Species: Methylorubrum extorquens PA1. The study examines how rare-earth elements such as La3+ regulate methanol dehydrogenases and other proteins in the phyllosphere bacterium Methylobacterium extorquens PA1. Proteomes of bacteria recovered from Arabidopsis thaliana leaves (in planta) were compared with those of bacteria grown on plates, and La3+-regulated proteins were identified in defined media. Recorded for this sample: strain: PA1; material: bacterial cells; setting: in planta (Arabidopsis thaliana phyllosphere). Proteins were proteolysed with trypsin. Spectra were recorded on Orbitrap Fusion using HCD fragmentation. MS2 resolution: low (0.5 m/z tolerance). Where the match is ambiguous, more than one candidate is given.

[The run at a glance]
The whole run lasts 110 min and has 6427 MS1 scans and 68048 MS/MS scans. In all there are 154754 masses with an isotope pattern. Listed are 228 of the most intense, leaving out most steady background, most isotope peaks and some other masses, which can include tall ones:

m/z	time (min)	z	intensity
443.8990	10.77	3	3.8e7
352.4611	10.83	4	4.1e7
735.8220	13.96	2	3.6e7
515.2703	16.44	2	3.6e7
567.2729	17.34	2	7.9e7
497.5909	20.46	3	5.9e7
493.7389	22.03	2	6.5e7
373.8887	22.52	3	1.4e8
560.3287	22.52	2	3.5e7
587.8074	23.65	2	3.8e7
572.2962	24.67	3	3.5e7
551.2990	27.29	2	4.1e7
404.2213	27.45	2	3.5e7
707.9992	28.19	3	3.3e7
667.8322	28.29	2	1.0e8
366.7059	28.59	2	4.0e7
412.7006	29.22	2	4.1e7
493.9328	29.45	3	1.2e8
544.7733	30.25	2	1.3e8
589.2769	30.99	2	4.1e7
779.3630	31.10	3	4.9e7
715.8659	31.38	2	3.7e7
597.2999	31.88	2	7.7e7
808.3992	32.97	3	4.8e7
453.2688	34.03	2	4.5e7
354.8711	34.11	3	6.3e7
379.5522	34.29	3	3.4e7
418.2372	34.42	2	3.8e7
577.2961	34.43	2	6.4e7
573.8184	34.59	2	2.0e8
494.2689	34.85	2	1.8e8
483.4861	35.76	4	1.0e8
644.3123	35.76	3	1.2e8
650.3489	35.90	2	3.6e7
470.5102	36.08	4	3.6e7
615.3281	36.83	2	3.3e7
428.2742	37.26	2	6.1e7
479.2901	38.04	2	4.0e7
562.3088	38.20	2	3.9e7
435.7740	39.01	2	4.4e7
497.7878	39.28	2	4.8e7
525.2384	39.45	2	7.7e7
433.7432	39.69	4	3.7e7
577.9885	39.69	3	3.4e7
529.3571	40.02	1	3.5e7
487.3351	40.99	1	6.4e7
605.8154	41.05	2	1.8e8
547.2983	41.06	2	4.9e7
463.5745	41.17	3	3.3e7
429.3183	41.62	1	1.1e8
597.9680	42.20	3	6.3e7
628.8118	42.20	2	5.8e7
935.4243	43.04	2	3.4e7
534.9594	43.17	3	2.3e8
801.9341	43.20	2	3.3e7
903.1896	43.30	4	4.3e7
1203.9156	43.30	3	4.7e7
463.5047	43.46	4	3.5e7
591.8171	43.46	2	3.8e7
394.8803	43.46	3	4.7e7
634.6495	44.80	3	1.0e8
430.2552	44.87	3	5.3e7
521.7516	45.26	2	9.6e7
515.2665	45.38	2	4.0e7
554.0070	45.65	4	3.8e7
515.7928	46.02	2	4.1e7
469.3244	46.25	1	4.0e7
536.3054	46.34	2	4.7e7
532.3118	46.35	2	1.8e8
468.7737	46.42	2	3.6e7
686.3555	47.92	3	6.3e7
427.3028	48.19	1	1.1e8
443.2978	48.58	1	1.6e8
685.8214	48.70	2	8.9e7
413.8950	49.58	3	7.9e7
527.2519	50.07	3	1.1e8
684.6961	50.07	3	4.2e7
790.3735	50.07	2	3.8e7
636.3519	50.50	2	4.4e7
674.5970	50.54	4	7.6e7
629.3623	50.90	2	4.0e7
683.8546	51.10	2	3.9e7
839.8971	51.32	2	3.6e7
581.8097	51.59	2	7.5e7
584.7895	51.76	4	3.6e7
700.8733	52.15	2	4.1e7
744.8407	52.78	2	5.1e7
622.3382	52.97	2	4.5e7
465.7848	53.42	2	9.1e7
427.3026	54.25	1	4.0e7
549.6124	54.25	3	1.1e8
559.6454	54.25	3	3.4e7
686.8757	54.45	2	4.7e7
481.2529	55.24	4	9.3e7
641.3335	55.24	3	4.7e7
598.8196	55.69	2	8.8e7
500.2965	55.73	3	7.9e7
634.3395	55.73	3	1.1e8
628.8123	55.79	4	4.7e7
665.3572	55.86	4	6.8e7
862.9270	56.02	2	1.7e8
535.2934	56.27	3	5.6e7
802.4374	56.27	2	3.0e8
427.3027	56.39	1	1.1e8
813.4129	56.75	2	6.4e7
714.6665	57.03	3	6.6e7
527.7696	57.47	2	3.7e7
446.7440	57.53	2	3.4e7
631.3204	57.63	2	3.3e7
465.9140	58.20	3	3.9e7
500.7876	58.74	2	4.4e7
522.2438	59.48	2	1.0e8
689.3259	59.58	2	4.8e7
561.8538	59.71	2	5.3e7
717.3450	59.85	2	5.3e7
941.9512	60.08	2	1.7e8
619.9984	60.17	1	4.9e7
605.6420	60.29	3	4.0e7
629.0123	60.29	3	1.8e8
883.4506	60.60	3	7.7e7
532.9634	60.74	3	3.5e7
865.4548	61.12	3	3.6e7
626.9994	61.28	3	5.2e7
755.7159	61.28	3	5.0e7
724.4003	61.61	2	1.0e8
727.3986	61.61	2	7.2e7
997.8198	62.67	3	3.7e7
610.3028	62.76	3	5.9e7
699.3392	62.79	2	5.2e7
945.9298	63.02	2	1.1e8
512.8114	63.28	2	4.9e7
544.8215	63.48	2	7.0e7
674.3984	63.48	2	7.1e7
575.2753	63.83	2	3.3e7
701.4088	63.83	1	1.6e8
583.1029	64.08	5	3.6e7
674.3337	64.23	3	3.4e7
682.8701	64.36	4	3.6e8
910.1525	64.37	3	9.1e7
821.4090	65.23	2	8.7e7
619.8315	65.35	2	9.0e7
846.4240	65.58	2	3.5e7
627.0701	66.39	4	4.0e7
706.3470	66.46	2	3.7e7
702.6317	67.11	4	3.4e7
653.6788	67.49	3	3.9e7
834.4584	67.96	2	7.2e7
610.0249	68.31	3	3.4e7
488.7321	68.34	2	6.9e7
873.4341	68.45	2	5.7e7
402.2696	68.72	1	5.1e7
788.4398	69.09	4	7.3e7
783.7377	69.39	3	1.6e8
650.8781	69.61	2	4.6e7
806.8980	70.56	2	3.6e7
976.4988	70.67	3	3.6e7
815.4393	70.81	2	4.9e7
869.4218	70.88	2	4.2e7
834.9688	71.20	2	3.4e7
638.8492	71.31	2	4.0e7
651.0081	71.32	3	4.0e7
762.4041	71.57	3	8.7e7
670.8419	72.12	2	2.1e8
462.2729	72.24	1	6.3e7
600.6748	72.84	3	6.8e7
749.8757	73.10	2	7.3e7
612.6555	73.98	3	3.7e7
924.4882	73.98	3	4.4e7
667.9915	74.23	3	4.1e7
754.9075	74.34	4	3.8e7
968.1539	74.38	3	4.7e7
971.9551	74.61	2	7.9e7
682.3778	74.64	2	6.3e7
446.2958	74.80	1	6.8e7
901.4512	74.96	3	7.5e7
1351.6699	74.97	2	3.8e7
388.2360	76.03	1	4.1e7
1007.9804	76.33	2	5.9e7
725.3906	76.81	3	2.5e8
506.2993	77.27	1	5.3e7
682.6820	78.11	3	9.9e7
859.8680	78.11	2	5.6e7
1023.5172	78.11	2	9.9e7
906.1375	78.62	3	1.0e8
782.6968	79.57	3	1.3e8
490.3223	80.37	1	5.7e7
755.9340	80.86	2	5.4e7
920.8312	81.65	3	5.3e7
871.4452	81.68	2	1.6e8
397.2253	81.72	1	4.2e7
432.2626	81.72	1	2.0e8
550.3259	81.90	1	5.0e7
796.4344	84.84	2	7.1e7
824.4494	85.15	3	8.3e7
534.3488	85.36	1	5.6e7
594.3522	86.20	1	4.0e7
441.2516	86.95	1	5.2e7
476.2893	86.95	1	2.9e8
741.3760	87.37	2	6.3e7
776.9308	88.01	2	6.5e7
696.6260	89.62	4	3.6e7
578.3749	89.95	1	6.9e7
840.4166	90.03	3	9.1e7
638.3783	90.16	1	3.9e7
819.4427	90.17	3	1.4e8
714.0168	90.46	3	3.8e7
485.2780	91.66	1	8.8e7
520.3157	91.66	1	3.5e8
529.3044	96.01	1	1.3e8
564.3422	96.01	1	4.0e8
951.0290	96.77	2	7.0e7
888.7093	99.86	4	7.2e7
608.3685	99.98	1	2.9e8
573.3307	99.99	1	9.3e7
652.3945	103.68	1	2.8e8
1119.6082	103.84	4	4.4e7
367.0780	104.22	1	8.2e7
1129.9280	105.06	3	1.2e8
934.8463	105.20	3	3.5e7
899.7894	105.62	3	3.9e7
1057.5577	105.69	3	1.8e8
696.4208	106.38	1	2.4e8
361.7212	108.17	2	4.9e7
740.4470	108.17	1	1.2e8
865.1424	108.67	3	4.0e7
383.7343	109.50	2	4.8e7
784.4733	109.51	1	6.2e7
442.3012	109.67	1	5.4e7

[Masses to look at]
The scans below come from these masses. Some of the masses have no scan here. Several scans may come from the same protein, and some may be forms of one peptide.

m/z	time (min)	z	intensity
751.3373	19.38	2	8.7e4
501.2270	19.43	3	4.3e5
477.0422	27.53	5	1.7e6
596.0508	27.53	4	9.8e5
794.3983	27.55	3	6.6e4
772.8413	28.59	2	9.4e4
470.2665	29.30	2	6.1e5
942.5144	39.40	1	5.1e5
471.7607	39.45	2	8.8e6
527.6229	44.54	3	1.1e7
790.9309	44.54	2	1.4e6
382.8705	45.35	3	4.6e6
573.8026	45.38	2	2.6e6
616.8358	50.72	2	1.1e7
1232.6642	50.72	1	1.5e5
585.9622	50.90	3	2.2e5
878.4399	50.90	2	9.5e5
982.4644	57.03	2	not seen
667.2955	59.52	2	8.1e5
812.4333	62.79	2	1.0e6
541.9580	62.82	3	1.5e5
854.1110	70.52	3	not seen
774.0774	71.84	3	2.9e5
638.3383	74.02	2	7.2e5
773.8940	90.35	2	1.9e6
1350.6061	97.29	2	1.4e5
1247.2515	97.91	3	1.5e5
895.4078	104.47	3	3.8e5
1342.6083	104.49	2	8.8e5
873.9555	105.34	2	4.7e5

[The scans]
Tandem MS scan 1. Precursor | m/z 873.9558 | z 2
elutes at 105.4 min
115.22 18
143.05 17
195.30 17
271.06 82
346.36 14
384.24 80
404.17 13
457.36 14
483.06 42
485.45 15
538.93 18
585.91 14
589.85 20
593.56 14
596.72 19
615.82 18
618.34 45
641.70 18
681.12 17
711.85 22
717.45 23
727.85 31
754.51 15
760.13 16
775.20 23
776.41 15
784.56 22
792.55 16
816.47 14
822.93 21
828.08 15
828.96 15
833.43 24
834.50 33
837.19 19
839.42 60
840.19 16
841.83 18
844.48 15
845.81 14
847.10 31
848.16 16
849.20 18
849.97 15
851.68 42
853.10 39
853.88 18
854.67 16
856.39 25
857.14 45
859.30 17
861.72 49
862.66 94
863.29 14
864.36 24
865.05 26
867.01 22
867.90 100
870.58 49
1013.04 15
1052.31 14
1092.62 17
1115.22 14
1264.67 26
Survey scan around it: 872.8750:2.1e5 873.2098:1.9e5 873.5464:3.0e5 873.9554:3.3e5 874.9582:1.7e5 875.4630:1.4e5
Fragment assignments: 618.34 is y5; 717.45 is y6; 864.36 is y7; 1092.62 is y9; 1264.67 is y11; 143.05 is b1; 271.06 is b2; 384.24 is b3; 483.06 is b4; 115.22 is a1; 865.05 is precursor-H2O²⁺
Proposed sequence: [+43.0058]-VQLVGDDLFVTNVER
How sure: 90%
Source protein: Enolase (eno, A9W6G9, Methylorubrum extorquens)

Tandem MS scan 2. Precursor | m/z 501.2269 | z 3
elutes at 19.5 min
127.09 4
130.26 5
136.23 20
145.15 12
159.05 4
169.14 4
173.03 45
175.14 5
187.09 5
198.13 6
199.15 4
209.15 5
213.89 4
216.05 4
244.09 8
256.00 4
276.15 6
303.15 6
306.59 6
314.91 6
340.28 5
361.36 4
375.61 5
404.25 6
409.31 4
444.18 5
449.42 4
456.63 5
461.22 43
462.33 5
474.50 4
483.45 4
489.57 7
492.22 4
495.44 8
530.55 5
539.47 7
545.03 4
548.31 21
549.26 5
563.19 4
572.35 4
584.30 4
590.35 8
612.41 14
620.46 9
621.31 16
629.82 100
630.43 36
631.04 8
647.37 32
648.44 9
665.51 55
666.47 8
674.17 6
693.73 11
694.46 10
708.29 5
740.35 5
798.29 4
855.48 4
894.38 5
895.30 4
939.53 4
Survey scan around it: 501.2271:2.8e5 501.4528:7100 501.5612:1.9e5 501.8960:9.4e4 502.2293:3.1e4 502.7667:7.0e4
Fragment assignments: 175.14 is y1; 276.15 is y2; 404.25 is y3; 461.22 is y4; 590.35 is y5; 647.37 is y6; 939.53 is y8; 548.31 is y9²⁺; 629.82 is y10²⁺; 665.51 is y11²⁺; 693.73 is y12²⁺; 173.03 is b2; 244.09 is b3; 563.19 is b5; 855.48 is b7; 708.29 is b6-H2O; 894.38 is b8-H2O; 145.15 is a2; 495.44 is precursor-H2O³⁺; 136.23 is Imm-Y; 462.33 is y4 13C; 648.44 is y6 13C
Proposed sequence: DGAYRYEGEGQTR
How sure: 99%
Source protein: Enolase (eno, A9W6G9, Methylorubrum extorquens)

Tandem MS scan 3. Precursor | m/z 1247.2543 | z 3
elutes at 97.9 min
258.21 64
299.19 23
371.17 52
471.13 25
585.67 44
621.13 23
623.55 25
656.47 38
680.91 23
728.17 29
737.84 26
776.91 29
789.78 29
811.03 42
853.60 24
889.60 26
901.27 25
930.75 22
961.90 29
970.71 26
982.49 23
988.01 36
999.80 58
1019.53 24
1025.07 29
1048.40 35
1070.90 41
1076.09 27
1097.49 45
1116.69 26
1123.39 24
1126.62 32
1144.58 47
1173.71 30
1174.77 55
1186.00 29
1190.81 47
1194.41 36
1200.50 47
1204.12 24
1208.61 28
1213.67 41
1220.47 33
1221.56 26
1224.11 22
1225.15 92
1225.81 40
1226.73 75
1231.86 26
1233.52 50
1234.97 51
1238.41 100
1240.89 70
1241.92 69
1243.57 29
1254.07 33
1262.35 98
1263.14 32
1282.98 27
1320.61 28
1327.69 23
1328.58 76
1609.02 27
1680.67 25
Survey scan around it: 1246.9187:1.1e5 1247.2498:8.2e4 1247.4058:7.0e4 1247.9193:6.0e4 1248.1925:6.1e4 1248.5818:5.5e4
Fragment assignments: 471.13 is y7²⁺; 1126.62 is y9; 1076.09 is y17²⁺; 1213.67 is y20²⁺; 1262.35 is y21²⁺; 1327.69 is y22²⁺; 258.21 is b2; 371.17 is b3; 1225.81 is b22²⁺; 1240.89 is precursor-H2O³⁺
Proposed sequence: QEISNTANQVMPAFGDNKNVMC[+57.0215]YANDLYVYLR at M+1
How sure: 35%
Source protein: C-type cytochrome (BK022_03750, A0A1S1P997, Methylorubrum extorquens), if the peptide is right

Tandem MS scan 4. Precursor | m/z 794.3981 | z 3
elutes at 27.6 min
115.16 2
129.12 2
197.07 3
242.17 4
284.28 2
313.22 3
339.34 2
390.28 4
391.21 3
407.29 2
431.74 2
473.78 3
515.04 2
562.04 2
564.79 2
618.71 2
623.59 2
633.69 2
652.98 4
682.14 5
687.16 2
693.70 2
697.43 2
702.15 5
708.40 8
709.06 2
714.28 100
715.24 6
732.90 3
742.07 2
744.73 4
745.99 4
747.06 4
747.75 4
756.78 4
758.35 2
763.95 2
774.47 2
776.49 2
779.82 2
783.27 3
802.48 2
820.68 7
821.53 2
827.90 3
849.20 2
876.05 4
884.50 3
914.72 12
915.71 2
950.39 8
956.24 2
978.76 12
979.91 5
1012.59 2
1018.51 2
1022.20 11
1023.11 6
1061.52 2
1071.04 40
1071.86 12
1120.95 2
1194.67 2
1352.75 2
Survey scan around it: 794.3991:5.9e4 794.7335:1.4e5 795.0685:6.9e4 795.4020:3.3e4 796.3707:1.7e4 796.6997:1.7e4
Fragment assignments: 390.28 is y3; 473.78 is y8²⁺; 820.68 is y15²⁺; 914.72 is y17²⁺; 978.76 is y19²⁺; 1022.20 is y20²⁺; 714.28 is y21³⁺; 242.17 is b3; 1061.52 is y21-H2O²⁺; 115.16 is a2; 708.40 is y21-H2O³⁺ or y21-NH3³⁺
Proposed sequence: AAVPSGASTGAHEAVELRDGDKSR
How sure: 99%
Source protein: Enolase (eno, A9W6G9, Methylorubrum extorquens)

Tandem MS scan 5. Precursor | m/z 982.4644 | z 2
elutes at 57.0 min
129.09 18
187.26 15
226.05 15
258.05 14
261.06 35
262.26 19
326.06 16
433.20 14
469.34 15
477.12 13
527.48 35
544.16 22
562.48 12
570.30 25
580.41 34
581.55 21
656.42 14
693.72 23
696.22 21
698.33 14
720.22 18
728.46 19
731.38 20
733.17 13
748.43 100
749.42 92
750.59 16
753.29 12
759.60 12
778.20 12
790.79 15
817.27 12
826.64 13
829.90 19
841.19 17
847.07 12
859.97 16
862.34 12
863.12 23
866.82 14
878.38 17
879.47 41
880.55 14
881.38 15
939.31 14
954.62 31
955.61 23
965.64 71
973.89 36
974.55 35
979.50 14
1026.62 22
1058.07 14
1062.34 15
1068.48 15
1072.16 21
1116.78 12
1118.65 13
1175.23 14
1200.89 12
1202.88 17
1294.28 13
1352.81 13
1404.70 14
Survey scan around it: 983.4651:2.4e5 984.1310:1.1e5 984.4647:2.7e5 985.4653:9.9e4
Fragment assignments: 261.06 is y2; 433.20 is y4; 580.41 is y5; 748.43 is y7; 879.47 is y8; 258.05 is b2; 129.09 is y1-H2O; 731.38 is y7-NH3; 862.34 is y8-NH3; 656.42 is b6-NH3; 1068.48 is b10-NH3; 973.89 is precursor-H2O²⁺; 880.55 is y8 13C
Proposed sequence: QEISNTANQVMPAFGDNK
How sure: 90%
Source protein: C-type cytochrome (BK022_03750, A0A1S1P997, Methylorubrum extorquens)

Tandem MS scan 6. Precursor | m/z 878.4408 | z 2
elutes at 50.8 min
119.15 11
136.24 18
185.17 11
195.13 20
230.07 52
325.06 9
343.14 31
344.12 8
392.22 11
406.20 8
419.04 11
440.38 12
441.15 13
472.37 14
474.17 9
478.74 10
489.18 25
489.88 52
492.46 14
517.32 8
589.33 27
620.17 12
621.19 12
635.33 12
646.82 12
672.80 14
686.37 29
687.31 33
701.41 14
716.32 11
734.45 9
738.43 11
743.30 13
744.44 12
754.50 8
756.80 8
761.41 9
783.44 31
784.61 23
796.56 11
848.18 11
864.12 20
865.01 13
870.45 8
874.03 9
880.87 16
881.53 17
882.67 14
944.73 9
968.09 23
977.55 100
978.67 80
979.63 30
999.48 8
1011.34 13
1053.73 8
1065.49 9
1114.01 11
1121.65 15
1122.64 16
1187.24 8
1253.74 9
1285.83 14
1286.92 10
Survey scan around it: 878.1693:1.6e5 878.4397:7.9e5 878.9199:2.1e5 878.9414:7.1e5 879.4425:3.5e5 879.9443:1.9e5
Fragment assignments: 492.46 is y4; 589.33 is y5; 686.37 is y6; 783.44 is y7; 977.55 is y9; 1121.65 is y11; 230.07 is b2; 343.14 is b3; 472.37 is b4; 635.33 is b5; 325.06 is b3-H2O; 761.41 is b7-H2O; 136.24 is Imm-Y
Proposed sequence: TQLEYGSPPPPPPGRY
How sure: 99%
Source protein: Uncharacterized protein (TK0001_2836, A0A2N9AQ33, Methylorubrum extorquens)

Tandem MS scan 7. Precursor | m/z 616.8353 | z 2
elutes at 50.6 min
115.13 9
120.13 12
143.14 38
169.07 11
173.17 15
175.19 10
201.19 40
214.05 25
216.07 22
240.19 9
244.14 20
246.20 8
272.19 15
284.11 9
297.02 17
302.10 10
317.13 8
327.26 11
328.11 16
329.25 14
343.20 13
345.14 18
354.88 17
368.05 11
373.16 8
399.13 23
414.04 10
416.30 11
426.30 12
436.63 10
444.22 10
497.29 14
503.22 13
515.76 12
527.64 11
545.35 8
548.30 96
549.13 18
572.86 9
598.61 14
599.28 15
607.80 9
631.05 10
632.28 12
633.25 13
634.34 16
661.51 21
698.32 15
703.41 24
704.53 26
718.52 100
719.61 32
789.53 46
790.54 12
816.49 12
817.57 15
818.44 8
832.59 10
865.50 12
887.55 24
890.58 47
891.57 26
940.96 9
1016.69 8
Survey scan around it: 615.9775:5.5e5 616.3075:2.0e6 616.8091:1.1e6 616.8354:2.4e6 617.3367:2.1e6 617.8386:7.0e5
Fragment assignments: 175.19 is y1; 548.30 is y4; 661.51 is y5; 718.52 is y6; 789.53 is y7; 890.58 is y8; 143.14 is b2; 214.05 is b3; 343.20 is b4; 444.22 is b5; 426.30 is b5-H2O; 497.29 is b6-H2O; 115.13 is a2; 416.30 is a5; 607.80 is precursor-H2O²⁺; 549.13 is y4 13C; 719.61 is y6 13C; 790.54 is y7 13C; 891.57 is y8 13C
Proposed sequence: AAAETAGLPLYR
How sure: 99%
Source protein: Enolase (eno, A9W6G9, Methylorubrum extorquens)

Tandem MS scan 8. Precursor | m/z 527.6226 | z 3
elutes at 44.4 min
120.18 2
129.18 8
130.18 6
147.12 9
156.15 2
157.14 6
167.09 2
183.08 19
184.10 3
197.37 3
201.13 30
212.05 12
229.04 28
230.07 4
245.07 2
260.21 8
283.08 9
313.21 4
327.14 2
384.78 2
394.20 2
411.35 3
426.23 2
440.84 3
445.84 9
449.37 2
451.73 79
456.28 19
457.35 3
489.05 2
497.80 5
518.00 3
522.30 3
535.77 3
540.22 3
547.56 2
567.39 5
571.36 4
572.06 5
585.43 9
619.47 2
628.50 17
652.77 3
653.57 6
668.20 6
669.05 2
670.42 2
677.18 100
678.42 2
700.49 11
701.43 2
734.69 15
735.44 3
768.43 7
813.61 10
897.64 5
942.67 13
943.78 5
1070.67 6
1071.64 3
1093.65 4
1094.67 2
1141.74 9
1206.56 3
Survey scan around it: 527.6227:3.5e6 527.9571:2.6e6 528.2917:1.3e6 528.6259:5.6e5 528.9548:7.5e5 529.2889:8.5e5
Fragment assignments: 147.12 is y1; 260.21 is y2; 456.28 is y4; 585.43 is y5; 700.49 is y6; 813.61 is y7; 942.67 is y8; 1070.67 is y9; 535.77 is y9²⁺; 1141.74 is y10; 571.36 is y10²⁺; 628.50 is y11²⁺; 677.18 is y12²⁺; 451.73 is y12³⁺; 734.69 is y13²⁺; 768.43 is b7; 384.78 is b7²⁺; 129.18 is y1-H2O; 567.39 is y5-H2O; 445.84 is y12-H2O³⁺; 201.13 is a2; 229.04 is b2 or y4²⁺; 457.35 is y4 13C; 701.43 is y6 13C; 943.78 is y8 13C; 1071.64 is y9 13C
Proposed sequence: LDPNAKEIDEPVLK
How sure: 99%
Source protein: C-type cytochrome (BK022_03750, A0A1S1P997, Methylorubrum extorquens)

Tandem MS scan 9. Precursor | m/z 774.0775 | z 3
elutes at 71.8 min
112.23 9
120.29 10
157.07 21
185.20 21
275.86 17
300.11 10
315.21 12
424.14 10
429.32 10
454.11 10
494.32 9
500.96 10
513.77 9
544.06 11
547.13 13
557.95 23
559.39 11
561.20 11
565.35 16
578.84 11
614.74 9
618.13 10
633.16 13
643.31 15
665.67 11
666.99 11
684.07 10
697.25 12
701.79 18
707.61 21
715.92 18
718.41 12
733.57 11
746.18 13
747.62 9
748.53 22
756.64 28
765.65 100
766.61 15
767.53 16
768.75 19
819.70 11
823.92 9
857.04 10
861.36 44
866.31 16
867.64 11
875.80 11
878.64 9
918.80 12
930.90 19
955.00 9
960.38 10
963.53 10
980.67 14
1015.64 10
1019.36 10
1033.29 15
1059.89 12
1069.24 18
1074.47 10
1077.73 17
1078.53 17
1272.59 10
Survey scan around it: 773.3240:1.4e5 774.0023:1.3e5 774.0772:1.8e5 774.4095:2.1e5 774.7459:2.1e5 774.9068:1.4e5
Fragment assignments: 707.61 is y7; 980.67 is y10; 861.36 is y16²⁺; 918.80 is y17²⁺; 1033.29 is y19²⁺; 185.20 is b2; 429.32 is b8²⁺; 557.95 is b10²⁺; 614.74 is b11²⁺; 963.53 is y10-NH3
Proposed sequence: LAAQTDTRQEILDSAYGLVGAK
How sure: 99%
Source protein: TetR/AcrR family transcriptional regulator (KEC54_25185, A0AAX3WMK7, Methylorubrum extorquens)

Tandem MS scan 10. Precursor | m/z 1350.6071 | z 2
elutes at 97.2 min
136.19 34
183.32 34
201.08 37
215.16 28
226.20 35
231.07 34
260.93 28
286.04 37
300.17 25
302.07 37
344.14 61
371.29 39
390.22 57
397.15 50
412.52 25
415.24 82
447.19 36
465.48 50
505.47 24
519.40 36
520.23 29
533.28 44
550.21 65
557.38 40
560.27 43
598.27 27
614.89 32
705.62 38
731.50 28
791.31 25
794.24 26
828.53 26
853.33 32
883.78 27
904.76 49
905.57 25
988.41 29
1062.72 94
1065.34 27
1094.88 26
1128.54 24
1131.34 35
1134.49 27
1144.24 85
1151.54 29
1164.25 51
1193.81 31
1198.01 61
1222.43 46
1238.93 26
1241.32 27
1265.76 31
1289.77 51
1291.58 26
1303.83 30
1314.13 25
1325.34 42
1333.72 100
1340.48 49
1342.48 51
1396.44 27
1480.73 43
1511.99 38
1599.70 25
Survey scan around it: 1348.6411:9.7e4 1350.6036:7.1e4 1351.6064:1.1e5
Fragment assignments: 390.22 is y3; 519.40 is y4; 1151.54 is y9; 1599.70 is y13; 215.16 is b2; 344.14 is b3; 415.24 is b4; 988.41 is b9; 791.31 is y13-H2O²⁺; 397.15 is b4-H2O; 560.27 is b5-H2O; 1134.49 is y9-NH3 or y19-H2O²⁺; 136.19 is Imm-Y
Proposed sequence: LTEAYPILSIEDGM[+15.9949]SEDDWEGWK
How sure: 90%
Source protein: Enolase (eno, A9W6G9, Methylorubrum extorquens)

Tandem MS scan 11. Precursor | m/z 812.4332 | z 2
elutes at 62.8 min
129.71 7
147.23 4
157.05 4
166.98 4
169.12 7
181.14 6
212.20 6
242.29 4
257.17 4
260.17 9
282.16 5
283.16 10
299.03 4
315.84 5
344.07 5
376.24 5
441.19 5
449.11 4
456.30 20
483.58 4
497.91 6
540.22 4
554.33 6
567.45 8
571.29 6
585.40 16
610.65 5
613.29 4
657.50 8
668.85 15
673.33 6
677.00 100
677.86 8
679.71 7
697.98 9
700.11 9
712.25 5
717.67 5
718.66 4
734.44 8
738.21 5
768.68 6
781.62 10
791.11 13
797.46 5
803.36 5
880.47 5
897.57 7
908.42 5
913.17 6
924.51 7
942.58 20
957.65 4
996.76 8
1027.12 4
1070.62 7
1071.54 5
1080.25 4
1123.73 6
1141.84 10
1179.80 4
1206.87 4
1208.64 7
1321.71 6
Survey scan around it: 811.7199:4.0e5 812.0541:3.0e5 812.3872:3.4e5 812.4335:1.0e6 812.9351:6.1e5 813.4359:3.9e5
Compared with scan 8, this peptide measures about 43.01 Da heavier. The peaks in common include scan 8's y2, y4, y5, y8, y9, y10, y12²⁺ and y13²⁺.
Fragment assignments: 147.23 is y1; 260.17 is y2; 456.30 is y4; 585.40 is y5; 942.58 is y8; 1070.62 is y9; 1141.84 is y10; 677.00 is y12²⁺; 734.44 is y13²⁺; 157.05 is b1; 554.33 is b5; 242.29 is y2-H2O; 567.45 is y5-H2O; 1123.73 is y10-H2O; 1071.54 is y9 13C
Proposed sequence: [+43.0058]-LDPNAKEIDEPVLK
How sure: 90%
Source protein: C-type cytochrome (BK022_03750, A0A1S1P997, Methylorubrum extorquens)

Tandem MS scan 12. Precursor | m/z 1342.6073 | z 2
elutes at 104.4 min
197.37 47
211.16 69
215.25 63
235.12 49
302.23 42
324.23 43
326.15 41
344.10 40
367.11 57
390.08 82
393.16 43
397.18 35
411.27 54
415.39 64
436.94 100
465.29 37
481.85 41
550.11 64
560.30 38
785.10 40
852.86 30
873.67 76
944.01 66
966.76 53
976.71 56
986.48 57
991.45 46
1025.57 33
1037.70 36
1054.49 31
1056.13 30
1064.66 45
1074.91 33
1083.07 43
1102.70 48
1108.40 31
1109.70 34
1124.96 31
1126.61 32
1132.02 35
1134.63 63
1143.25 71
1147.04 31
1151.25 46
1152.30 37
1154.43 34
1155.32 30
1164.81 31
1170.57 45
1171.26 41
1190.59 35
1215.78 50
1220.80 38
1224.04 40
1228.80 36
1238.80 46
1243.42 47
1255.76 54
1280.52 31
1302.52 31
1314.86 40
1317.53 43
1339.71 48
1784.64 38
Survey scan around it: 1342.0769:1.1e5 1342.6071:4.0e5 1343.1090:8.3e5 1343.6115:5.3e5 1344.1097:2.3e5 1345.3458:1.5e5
Relative to scan 10, the neutral mass is about 16.00 Da lighter. Shared peaks include that scan's b2, b3, b4 and y3.
Fragment assignments: 390.08 is y3; 1064.66 is y8; 1339.71 is y11; 1171.26 is y20²⁺; 215.25 is b2; 344.10 is b3; 415.39 is b4; 560.30 is b5-H2O
Proposed sequence: LTEAYPILSIEDGMSEDDWEGWK
How sure: 90%
Source protein: Enolase (eno, A9W6G9, Methylorubrum extorquens)

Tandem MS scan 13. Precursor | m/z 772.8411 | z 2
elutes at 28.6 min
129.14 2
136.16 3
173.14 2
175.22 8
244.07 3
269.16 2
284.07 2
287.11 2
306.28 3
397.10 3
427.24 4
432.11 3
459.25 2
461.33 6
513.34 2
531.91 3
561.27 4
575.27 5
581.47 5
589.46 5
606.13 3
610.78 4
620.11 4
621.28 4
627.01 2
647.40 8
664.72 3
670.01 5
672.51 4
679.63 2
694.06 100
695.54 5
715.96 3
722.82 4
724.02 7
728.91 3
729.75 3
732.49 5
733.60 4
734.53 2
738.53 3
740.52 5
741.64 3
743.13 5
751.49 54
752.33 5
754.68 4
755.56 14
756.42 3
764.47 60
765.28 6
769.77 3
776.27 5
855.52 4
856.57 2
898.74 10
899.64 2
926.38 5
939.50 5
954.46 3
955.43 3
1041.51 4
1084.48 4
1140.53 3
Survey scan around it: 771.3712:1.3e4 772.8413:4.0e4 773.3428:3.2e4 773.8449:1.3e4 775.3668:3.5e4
Against scan 2, the neutral mass is about 43.01 Da heavier. Shared peaks include scan 2's y1, y4, y6, y8 and y12²⁺. Moved by the same mass: scan 2's b3 to 287.11.
Fragment assignments: 175.22 is y1; 461.33 is y4; 647.40 is y6; 939.50 is y8; 694.06 is y12²⁺; 287.11 is b3; 1084.48 is b9; 269.16 is b3-H2O; 589.46 is b5-NH3; 751.49 is b6-H2O; 136.16 is Imm-Y
Proposed sequence: [+43.0058]-DGAYRYEGEGQTR
How sure: 75%
Source protein: Enolase (eno, A9W6G9, Methylorubrum extorquens), if the peptide is right

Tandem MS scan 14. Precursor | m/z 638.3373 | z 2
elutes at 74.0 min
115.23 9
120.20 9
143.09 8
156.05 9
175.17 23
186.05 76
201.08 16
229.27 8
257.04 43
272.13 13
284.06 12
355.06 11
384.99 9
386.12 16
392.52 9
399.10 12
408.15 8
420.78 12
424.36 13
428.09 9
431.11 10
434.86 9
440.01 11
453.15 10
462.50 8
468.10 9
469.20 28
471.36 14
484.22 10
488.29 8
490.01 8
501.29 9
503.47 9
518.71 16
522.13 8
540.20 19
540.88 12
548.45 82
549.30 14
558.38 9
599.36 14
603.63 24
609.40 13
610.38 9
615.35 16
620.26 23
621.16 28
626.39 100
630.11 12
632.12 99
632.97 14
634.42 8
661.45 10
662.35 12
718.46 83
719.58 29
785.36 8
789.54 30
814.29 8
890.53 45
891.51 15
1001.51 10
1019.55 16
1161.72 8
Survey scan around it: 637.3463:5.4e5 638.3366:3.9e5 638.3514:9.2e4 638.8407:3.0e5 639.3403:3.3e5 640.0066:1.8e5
Compared with scan 7, this peptide measures about 43.00 Da heavier. Shared peaks include scan 7's y1, y4, y5, y6, y7 and y8. Moved by the same mass: scan 7's b2 to 186.05, b3 to 257.04, b4 to 386.12.
Fragment assignments: 175.17 is y1; 548.45 is y4; 661.45 is y5; 718.46 is y6; 789.54 is y7; 890.53 is y8; 1019.55 is y9; 1161.72 is y11; 115.23 is b1; 186.05 is b2; 257.04 is b3; 386.12 is b4; 558.38 is b6; 615.35 is b7; 1001.51 is y9-H2O; 469.20 is b5-H2O; 540.20 is b6-H2O; 229.27 is a3; 549.30 is y4 13C; 719.58 is y6 13C; 891.51 is y8 13C
Proposed sequence: [+43.0058]-AAAETAGLPLYR
How sure: 85%
Source protein: Enolase (eno, A9W6G9, Methylorubrum extorquens)

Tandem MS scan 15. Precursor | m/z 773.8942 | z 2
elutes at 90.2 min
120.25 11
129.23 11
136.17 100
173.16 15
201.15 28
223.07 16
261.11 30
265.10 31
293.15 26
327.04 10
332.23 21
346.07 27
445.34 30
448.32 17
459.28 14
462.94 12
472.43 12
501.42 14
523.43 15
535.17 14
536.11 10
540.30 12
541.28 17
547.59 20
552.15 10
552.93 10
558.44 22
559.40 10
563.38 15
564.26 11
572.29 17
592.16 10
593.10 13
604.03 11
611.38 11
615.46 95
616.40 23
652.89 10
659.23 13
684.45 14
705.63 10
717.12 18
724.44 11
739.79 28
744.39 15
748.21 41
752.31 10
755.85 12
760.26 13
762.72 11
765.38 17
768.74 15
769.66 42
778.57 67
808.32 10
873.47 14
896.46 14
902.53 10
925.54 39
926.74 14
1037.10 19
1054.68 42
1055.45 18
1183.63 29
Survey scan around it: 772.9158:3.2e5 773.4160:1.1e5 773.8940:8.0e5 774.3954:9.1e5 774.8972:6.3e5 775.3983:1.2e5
Fragment assignments: 261.11 is y3; 332.23 is y4; 445.34 is y5; 558.44 is y6; 615.46 is y7; 778.57 is y8; 925.54 is y9; 1054.68 is y10; 1183.63 is y11; 201.15 is b2; 129.23 is y1-H2O; 173.16 is a2; 120.25 is Imm-F; 136.17 is Imm-Y; 559.40 is y6 13C; 616.40 is y7 13C; 926.74 is y9 13C
Proposed sequence: LSYEEFYGILAGGK
How sure: 99%
Source protein: C-type cytochrome (BK022_03750, A0A1S1P997, Methylorubrum extorquens)

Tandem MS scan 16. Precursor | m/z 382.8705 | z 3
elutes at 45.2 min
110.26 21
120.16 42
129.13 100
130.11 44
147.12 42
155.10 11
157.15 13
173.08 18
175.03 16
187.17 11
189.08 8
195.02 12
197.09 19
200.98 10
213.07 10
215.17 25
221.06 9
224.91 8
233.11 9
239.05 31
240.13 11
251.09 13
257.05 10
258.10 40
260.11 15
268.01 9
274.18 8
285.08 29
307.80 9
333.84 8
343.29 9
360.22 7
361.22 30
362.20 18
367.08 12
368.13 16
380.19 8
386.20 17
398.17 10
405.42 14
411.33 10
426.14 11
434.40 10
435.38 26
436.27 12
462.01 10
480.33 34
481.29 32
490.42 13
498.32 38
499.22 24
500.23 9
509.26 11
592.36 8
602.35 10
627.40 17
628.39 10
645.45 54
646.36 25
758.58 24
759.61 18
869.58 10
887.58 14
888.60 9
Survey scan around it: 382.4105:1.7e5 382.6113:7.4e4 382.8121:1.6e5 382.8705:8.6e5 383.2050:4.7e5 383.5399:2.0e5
Fragment assignments: 147.12 is y1; 361.22 is y3; 498.32 is y4; 645.45 is y5; 758.58 is y6; 380.19 is y6²⁺; 887.58 is y7; 189.08 is b2; 260.11 is b3; 129.13 is y1-H2O; 343.29 is y3-H2O; 435.38 is b8-H2O²⁺ or y7-H2O²⁺; 120.16 is Imm-F; 646.36 is y5 13C; 888.60 is y7 13C
Proposed sequence: MGAEIFHTLK
How sure: 99%
Source protein: Enolase (eno, A9W6G9, Methylorubrum extorquens)

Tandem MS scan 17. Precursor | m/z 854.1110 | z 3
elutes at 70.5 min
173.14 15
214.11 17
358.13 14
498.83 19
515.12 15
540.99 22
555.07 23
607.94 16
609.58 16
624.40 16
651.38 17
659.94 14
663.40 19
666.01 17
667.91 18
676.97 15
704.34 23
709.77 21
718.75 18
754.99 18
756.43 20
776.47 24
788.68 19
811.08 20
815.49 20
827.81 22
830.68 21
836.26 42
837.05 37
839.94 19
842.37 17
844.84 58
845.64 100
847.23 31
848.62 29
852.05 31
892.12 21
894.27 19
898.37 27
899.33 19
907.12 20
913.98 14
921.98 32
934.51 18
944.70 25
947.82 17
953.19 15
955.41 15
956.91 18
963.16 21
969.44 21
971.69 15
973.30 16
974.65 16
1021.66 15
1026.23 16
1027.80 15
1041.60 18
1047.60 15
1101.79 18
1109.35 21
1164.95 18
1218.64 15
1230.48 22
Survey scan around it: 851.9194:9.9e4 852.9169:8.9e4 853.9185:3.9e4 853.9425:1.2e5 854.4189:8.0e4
Fragment assignments: none
Proposed sequence: no reliable match

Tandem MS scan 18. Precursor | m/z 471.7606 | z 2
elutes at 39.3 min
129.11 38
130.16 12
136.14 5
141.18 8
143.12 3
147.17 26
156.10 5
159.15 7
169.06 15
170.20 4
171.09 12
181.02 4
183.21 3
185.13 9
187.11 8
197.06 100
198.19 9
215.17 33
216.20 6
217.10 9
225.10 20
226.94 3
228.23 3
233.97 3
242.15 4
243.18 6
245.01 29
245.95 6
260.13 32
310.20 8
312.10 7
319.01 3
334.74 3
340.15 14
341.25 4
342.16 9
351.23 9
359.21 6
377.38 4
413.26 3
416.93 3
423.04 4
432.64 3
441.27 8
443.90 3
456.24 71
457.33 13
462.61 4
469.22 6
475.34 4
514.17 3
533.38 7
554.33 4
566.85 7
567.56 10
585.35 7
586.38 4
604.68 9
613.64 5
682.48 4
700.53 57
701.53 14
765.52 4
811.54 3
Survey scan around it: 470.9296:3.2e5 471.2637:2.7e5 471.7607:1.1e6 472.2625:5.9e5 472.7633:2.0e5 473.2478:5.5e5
Relative to scan 8, the neutral mass is about 638.34 Da lighter. Shared peaks include that scan's y1, y2, y4, y5 and y6.
Fragment assignments: 147.17 is y1; 260.13 is y2; 359.21 is y3; 456.24 is y4; 585.35 is y5; 700.53 is y6; 129.11 is y1-H2O; 242.15 is y2-H2O; 225.10 is b2-H2O; 340.15 is b3-H2O; 469.22 is b4-H2O; 215.17 is a2; 457.33 is y4 13C; 701.53 is y6 13C
Proposed sequence: EIDEPVLK
How sure: 99%
Source protein: C-type cytochrome (BK022_03750, A0A1S1P997, Methylorubrum extorquens)

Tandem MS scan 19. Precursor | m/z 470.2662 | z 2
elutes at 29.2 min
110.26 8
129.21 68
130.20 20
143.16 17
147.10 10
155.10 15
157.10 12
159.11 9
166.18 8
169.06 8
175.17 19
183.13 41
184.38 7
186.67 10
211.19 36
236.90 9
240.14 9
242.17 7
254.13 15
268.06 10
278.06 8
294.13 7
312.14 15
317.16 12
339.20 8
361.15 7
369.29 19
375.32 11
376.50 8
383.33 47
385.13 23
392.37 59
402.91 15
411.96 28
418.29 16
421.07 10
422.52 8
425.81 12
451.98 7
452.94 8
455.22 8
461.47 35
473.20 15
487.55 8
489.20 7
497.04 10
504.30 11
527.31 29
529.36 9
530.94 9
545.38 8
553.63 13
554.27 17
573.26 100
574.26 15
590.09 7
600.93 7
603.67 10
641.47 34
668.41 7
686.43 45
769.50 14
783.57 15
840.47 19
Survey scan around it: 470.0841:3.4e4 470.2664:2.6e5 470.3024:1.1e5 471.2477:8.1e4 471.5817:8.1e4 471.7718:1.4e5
Fragment assignments: 175.17 is y1; 375.32 is y3; 236.90 is y4²⁺; 573.26 is y5; 686.43 is y6; 783.57 is y7; 392.37 is y7²⁺; 840.47 is y8; 157.10 is b2; 254.13 is b3; 455.22 is y4-NH3; 668.41 is y6-H2O; 129.21 is a2; 461.47 is precursor-H2O²⁺; 574.26 is y5 13C
Proposed sequence: VGPLTPAER
How sure: 95%
Source protein: Helicase HerA-like C-terminal domain-containing protein (Mchl_4878, B7KSH5, Methylorubrum extorquens)

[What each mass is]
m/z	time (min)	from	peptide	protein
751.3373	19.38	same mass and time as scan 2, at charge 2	DGAYRYEGEGQTR	eno
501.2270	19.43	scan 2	DGAYRYEGEGQTR	eno
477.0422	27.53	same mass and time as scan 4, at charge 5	AAVPSGASTGAHEAVELRDGDKSR	eno
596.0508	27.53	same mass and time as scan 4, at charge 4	AAVPSGASTGAHEAVELRDGDKSR	eno
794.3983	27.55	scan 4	AAVPSGASTGAHEAVELRDGDKSR	eno
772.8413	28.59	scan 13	[+43.0058]-DGAYRYEGEGQTR (uncertain)	eno, if the peptide is right
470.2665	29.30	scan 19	VGPLTPAER	Helicase HerA-like C-terminal domain-containing protein (B7KSH5)
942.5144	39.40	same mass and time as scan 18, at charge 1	EIDEPVLK	C-type cytochrome (A0A1S1P997)
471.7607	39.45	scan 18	EIDEPVLK	C-type cytochrome (A0A1S1P997)
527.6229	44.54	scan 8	LDPNAKEIDEPVLK	C-type cytochrome (A0A1S1P997)
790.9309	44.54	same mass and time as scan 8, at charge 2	LDPNAKEIDEPVLK	C-type cytochrome (A0A1S1P997)
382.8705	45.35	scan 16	MGAEIFHTLK	eno
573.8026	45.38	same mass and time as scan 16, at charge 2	MGAEIFHTLK	eno
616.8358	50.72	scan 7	AAAETAGLPLYR	eno
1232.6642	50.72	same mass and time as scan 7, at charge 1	AAAETAGLPLYR	eno
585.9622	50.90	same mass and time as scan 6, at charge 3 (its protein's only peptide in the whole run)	TQLEYGSPPPPPPGRY	Uncharacterized protein (A0A2N9AQ33) (rests on one peptide)
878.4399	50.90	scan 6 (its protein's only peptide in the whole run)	TQLEYGSPPPPPPGRY	Uncharacterized protein (A0A2N9AQ33) (rests on one peptide)
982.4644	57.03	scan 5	QEISNTANQVMPAFGDNK	C-type cytochrome (A0A1S1P997)
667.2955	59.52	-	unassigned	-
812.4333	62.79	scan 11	[+43.0058]-LDPNAKEIDEPVLK	C-type cytochrome (A0A1S1P997)
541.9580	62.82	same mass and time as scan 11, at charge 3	[+43.0058]-LDPNAKEIDEPVLK	C-type cytochrome (A0A1S1P997)
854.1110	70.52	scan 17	unassigned	-
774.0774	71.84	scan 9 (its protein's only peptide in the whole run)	LAAQTDTRQEILDSAYGLVGAK	TetR/AcrR family transcriptional regulator (A0AAX3WMK7) (rests on one peptide)
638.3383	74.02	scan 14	[+43.0058]-AAAETAGLPLYR	eno
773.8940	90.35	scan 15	LSYEEFYGILAGGK	C-type cytochrome (A0A1S1P997)
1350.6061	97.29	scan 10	LTEAYPILSIEDGM[+15.9949]SEDDWEGWK	eno
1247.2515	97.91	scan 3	QEISNTANQVMPAFGDNKNVMC[+57.0215]YANDLYVYLR at M+1 (only a guess)	C-type cytochrome (A0A1S1P997), if the peptide is right
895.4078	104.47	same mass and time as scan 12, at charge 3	LTEAYPILSIEDGMSEDDWEGWK	eno
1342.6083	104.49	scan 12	LTEAYPILSIEDGMSEDDWEGWK	eno
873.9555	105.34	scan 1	[+43.0058]-VQLVGDDLFVTNVER	eno

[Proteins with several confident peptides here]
- Scans 1, 2, 4, 7, 10, 12, 14 and 16: 6 peptides of Enolase (eno, A9W6G9, Methylorubrum extorquens). These scans cover residues 35-58, 121-132, 181-190, 251-263, 275-297 and 307-321 of its 429 residues. Scan 13 may belong here too.
- Scans 5, 8, 11, 15 and 18: 4 peptides of C-type cytochrome (BK022_03750, A0A1S1P997, Methylorubrum extorquens). These scans cover residues 40-53 and 122-153 of its 199 residues. Scan 3 may belong here too.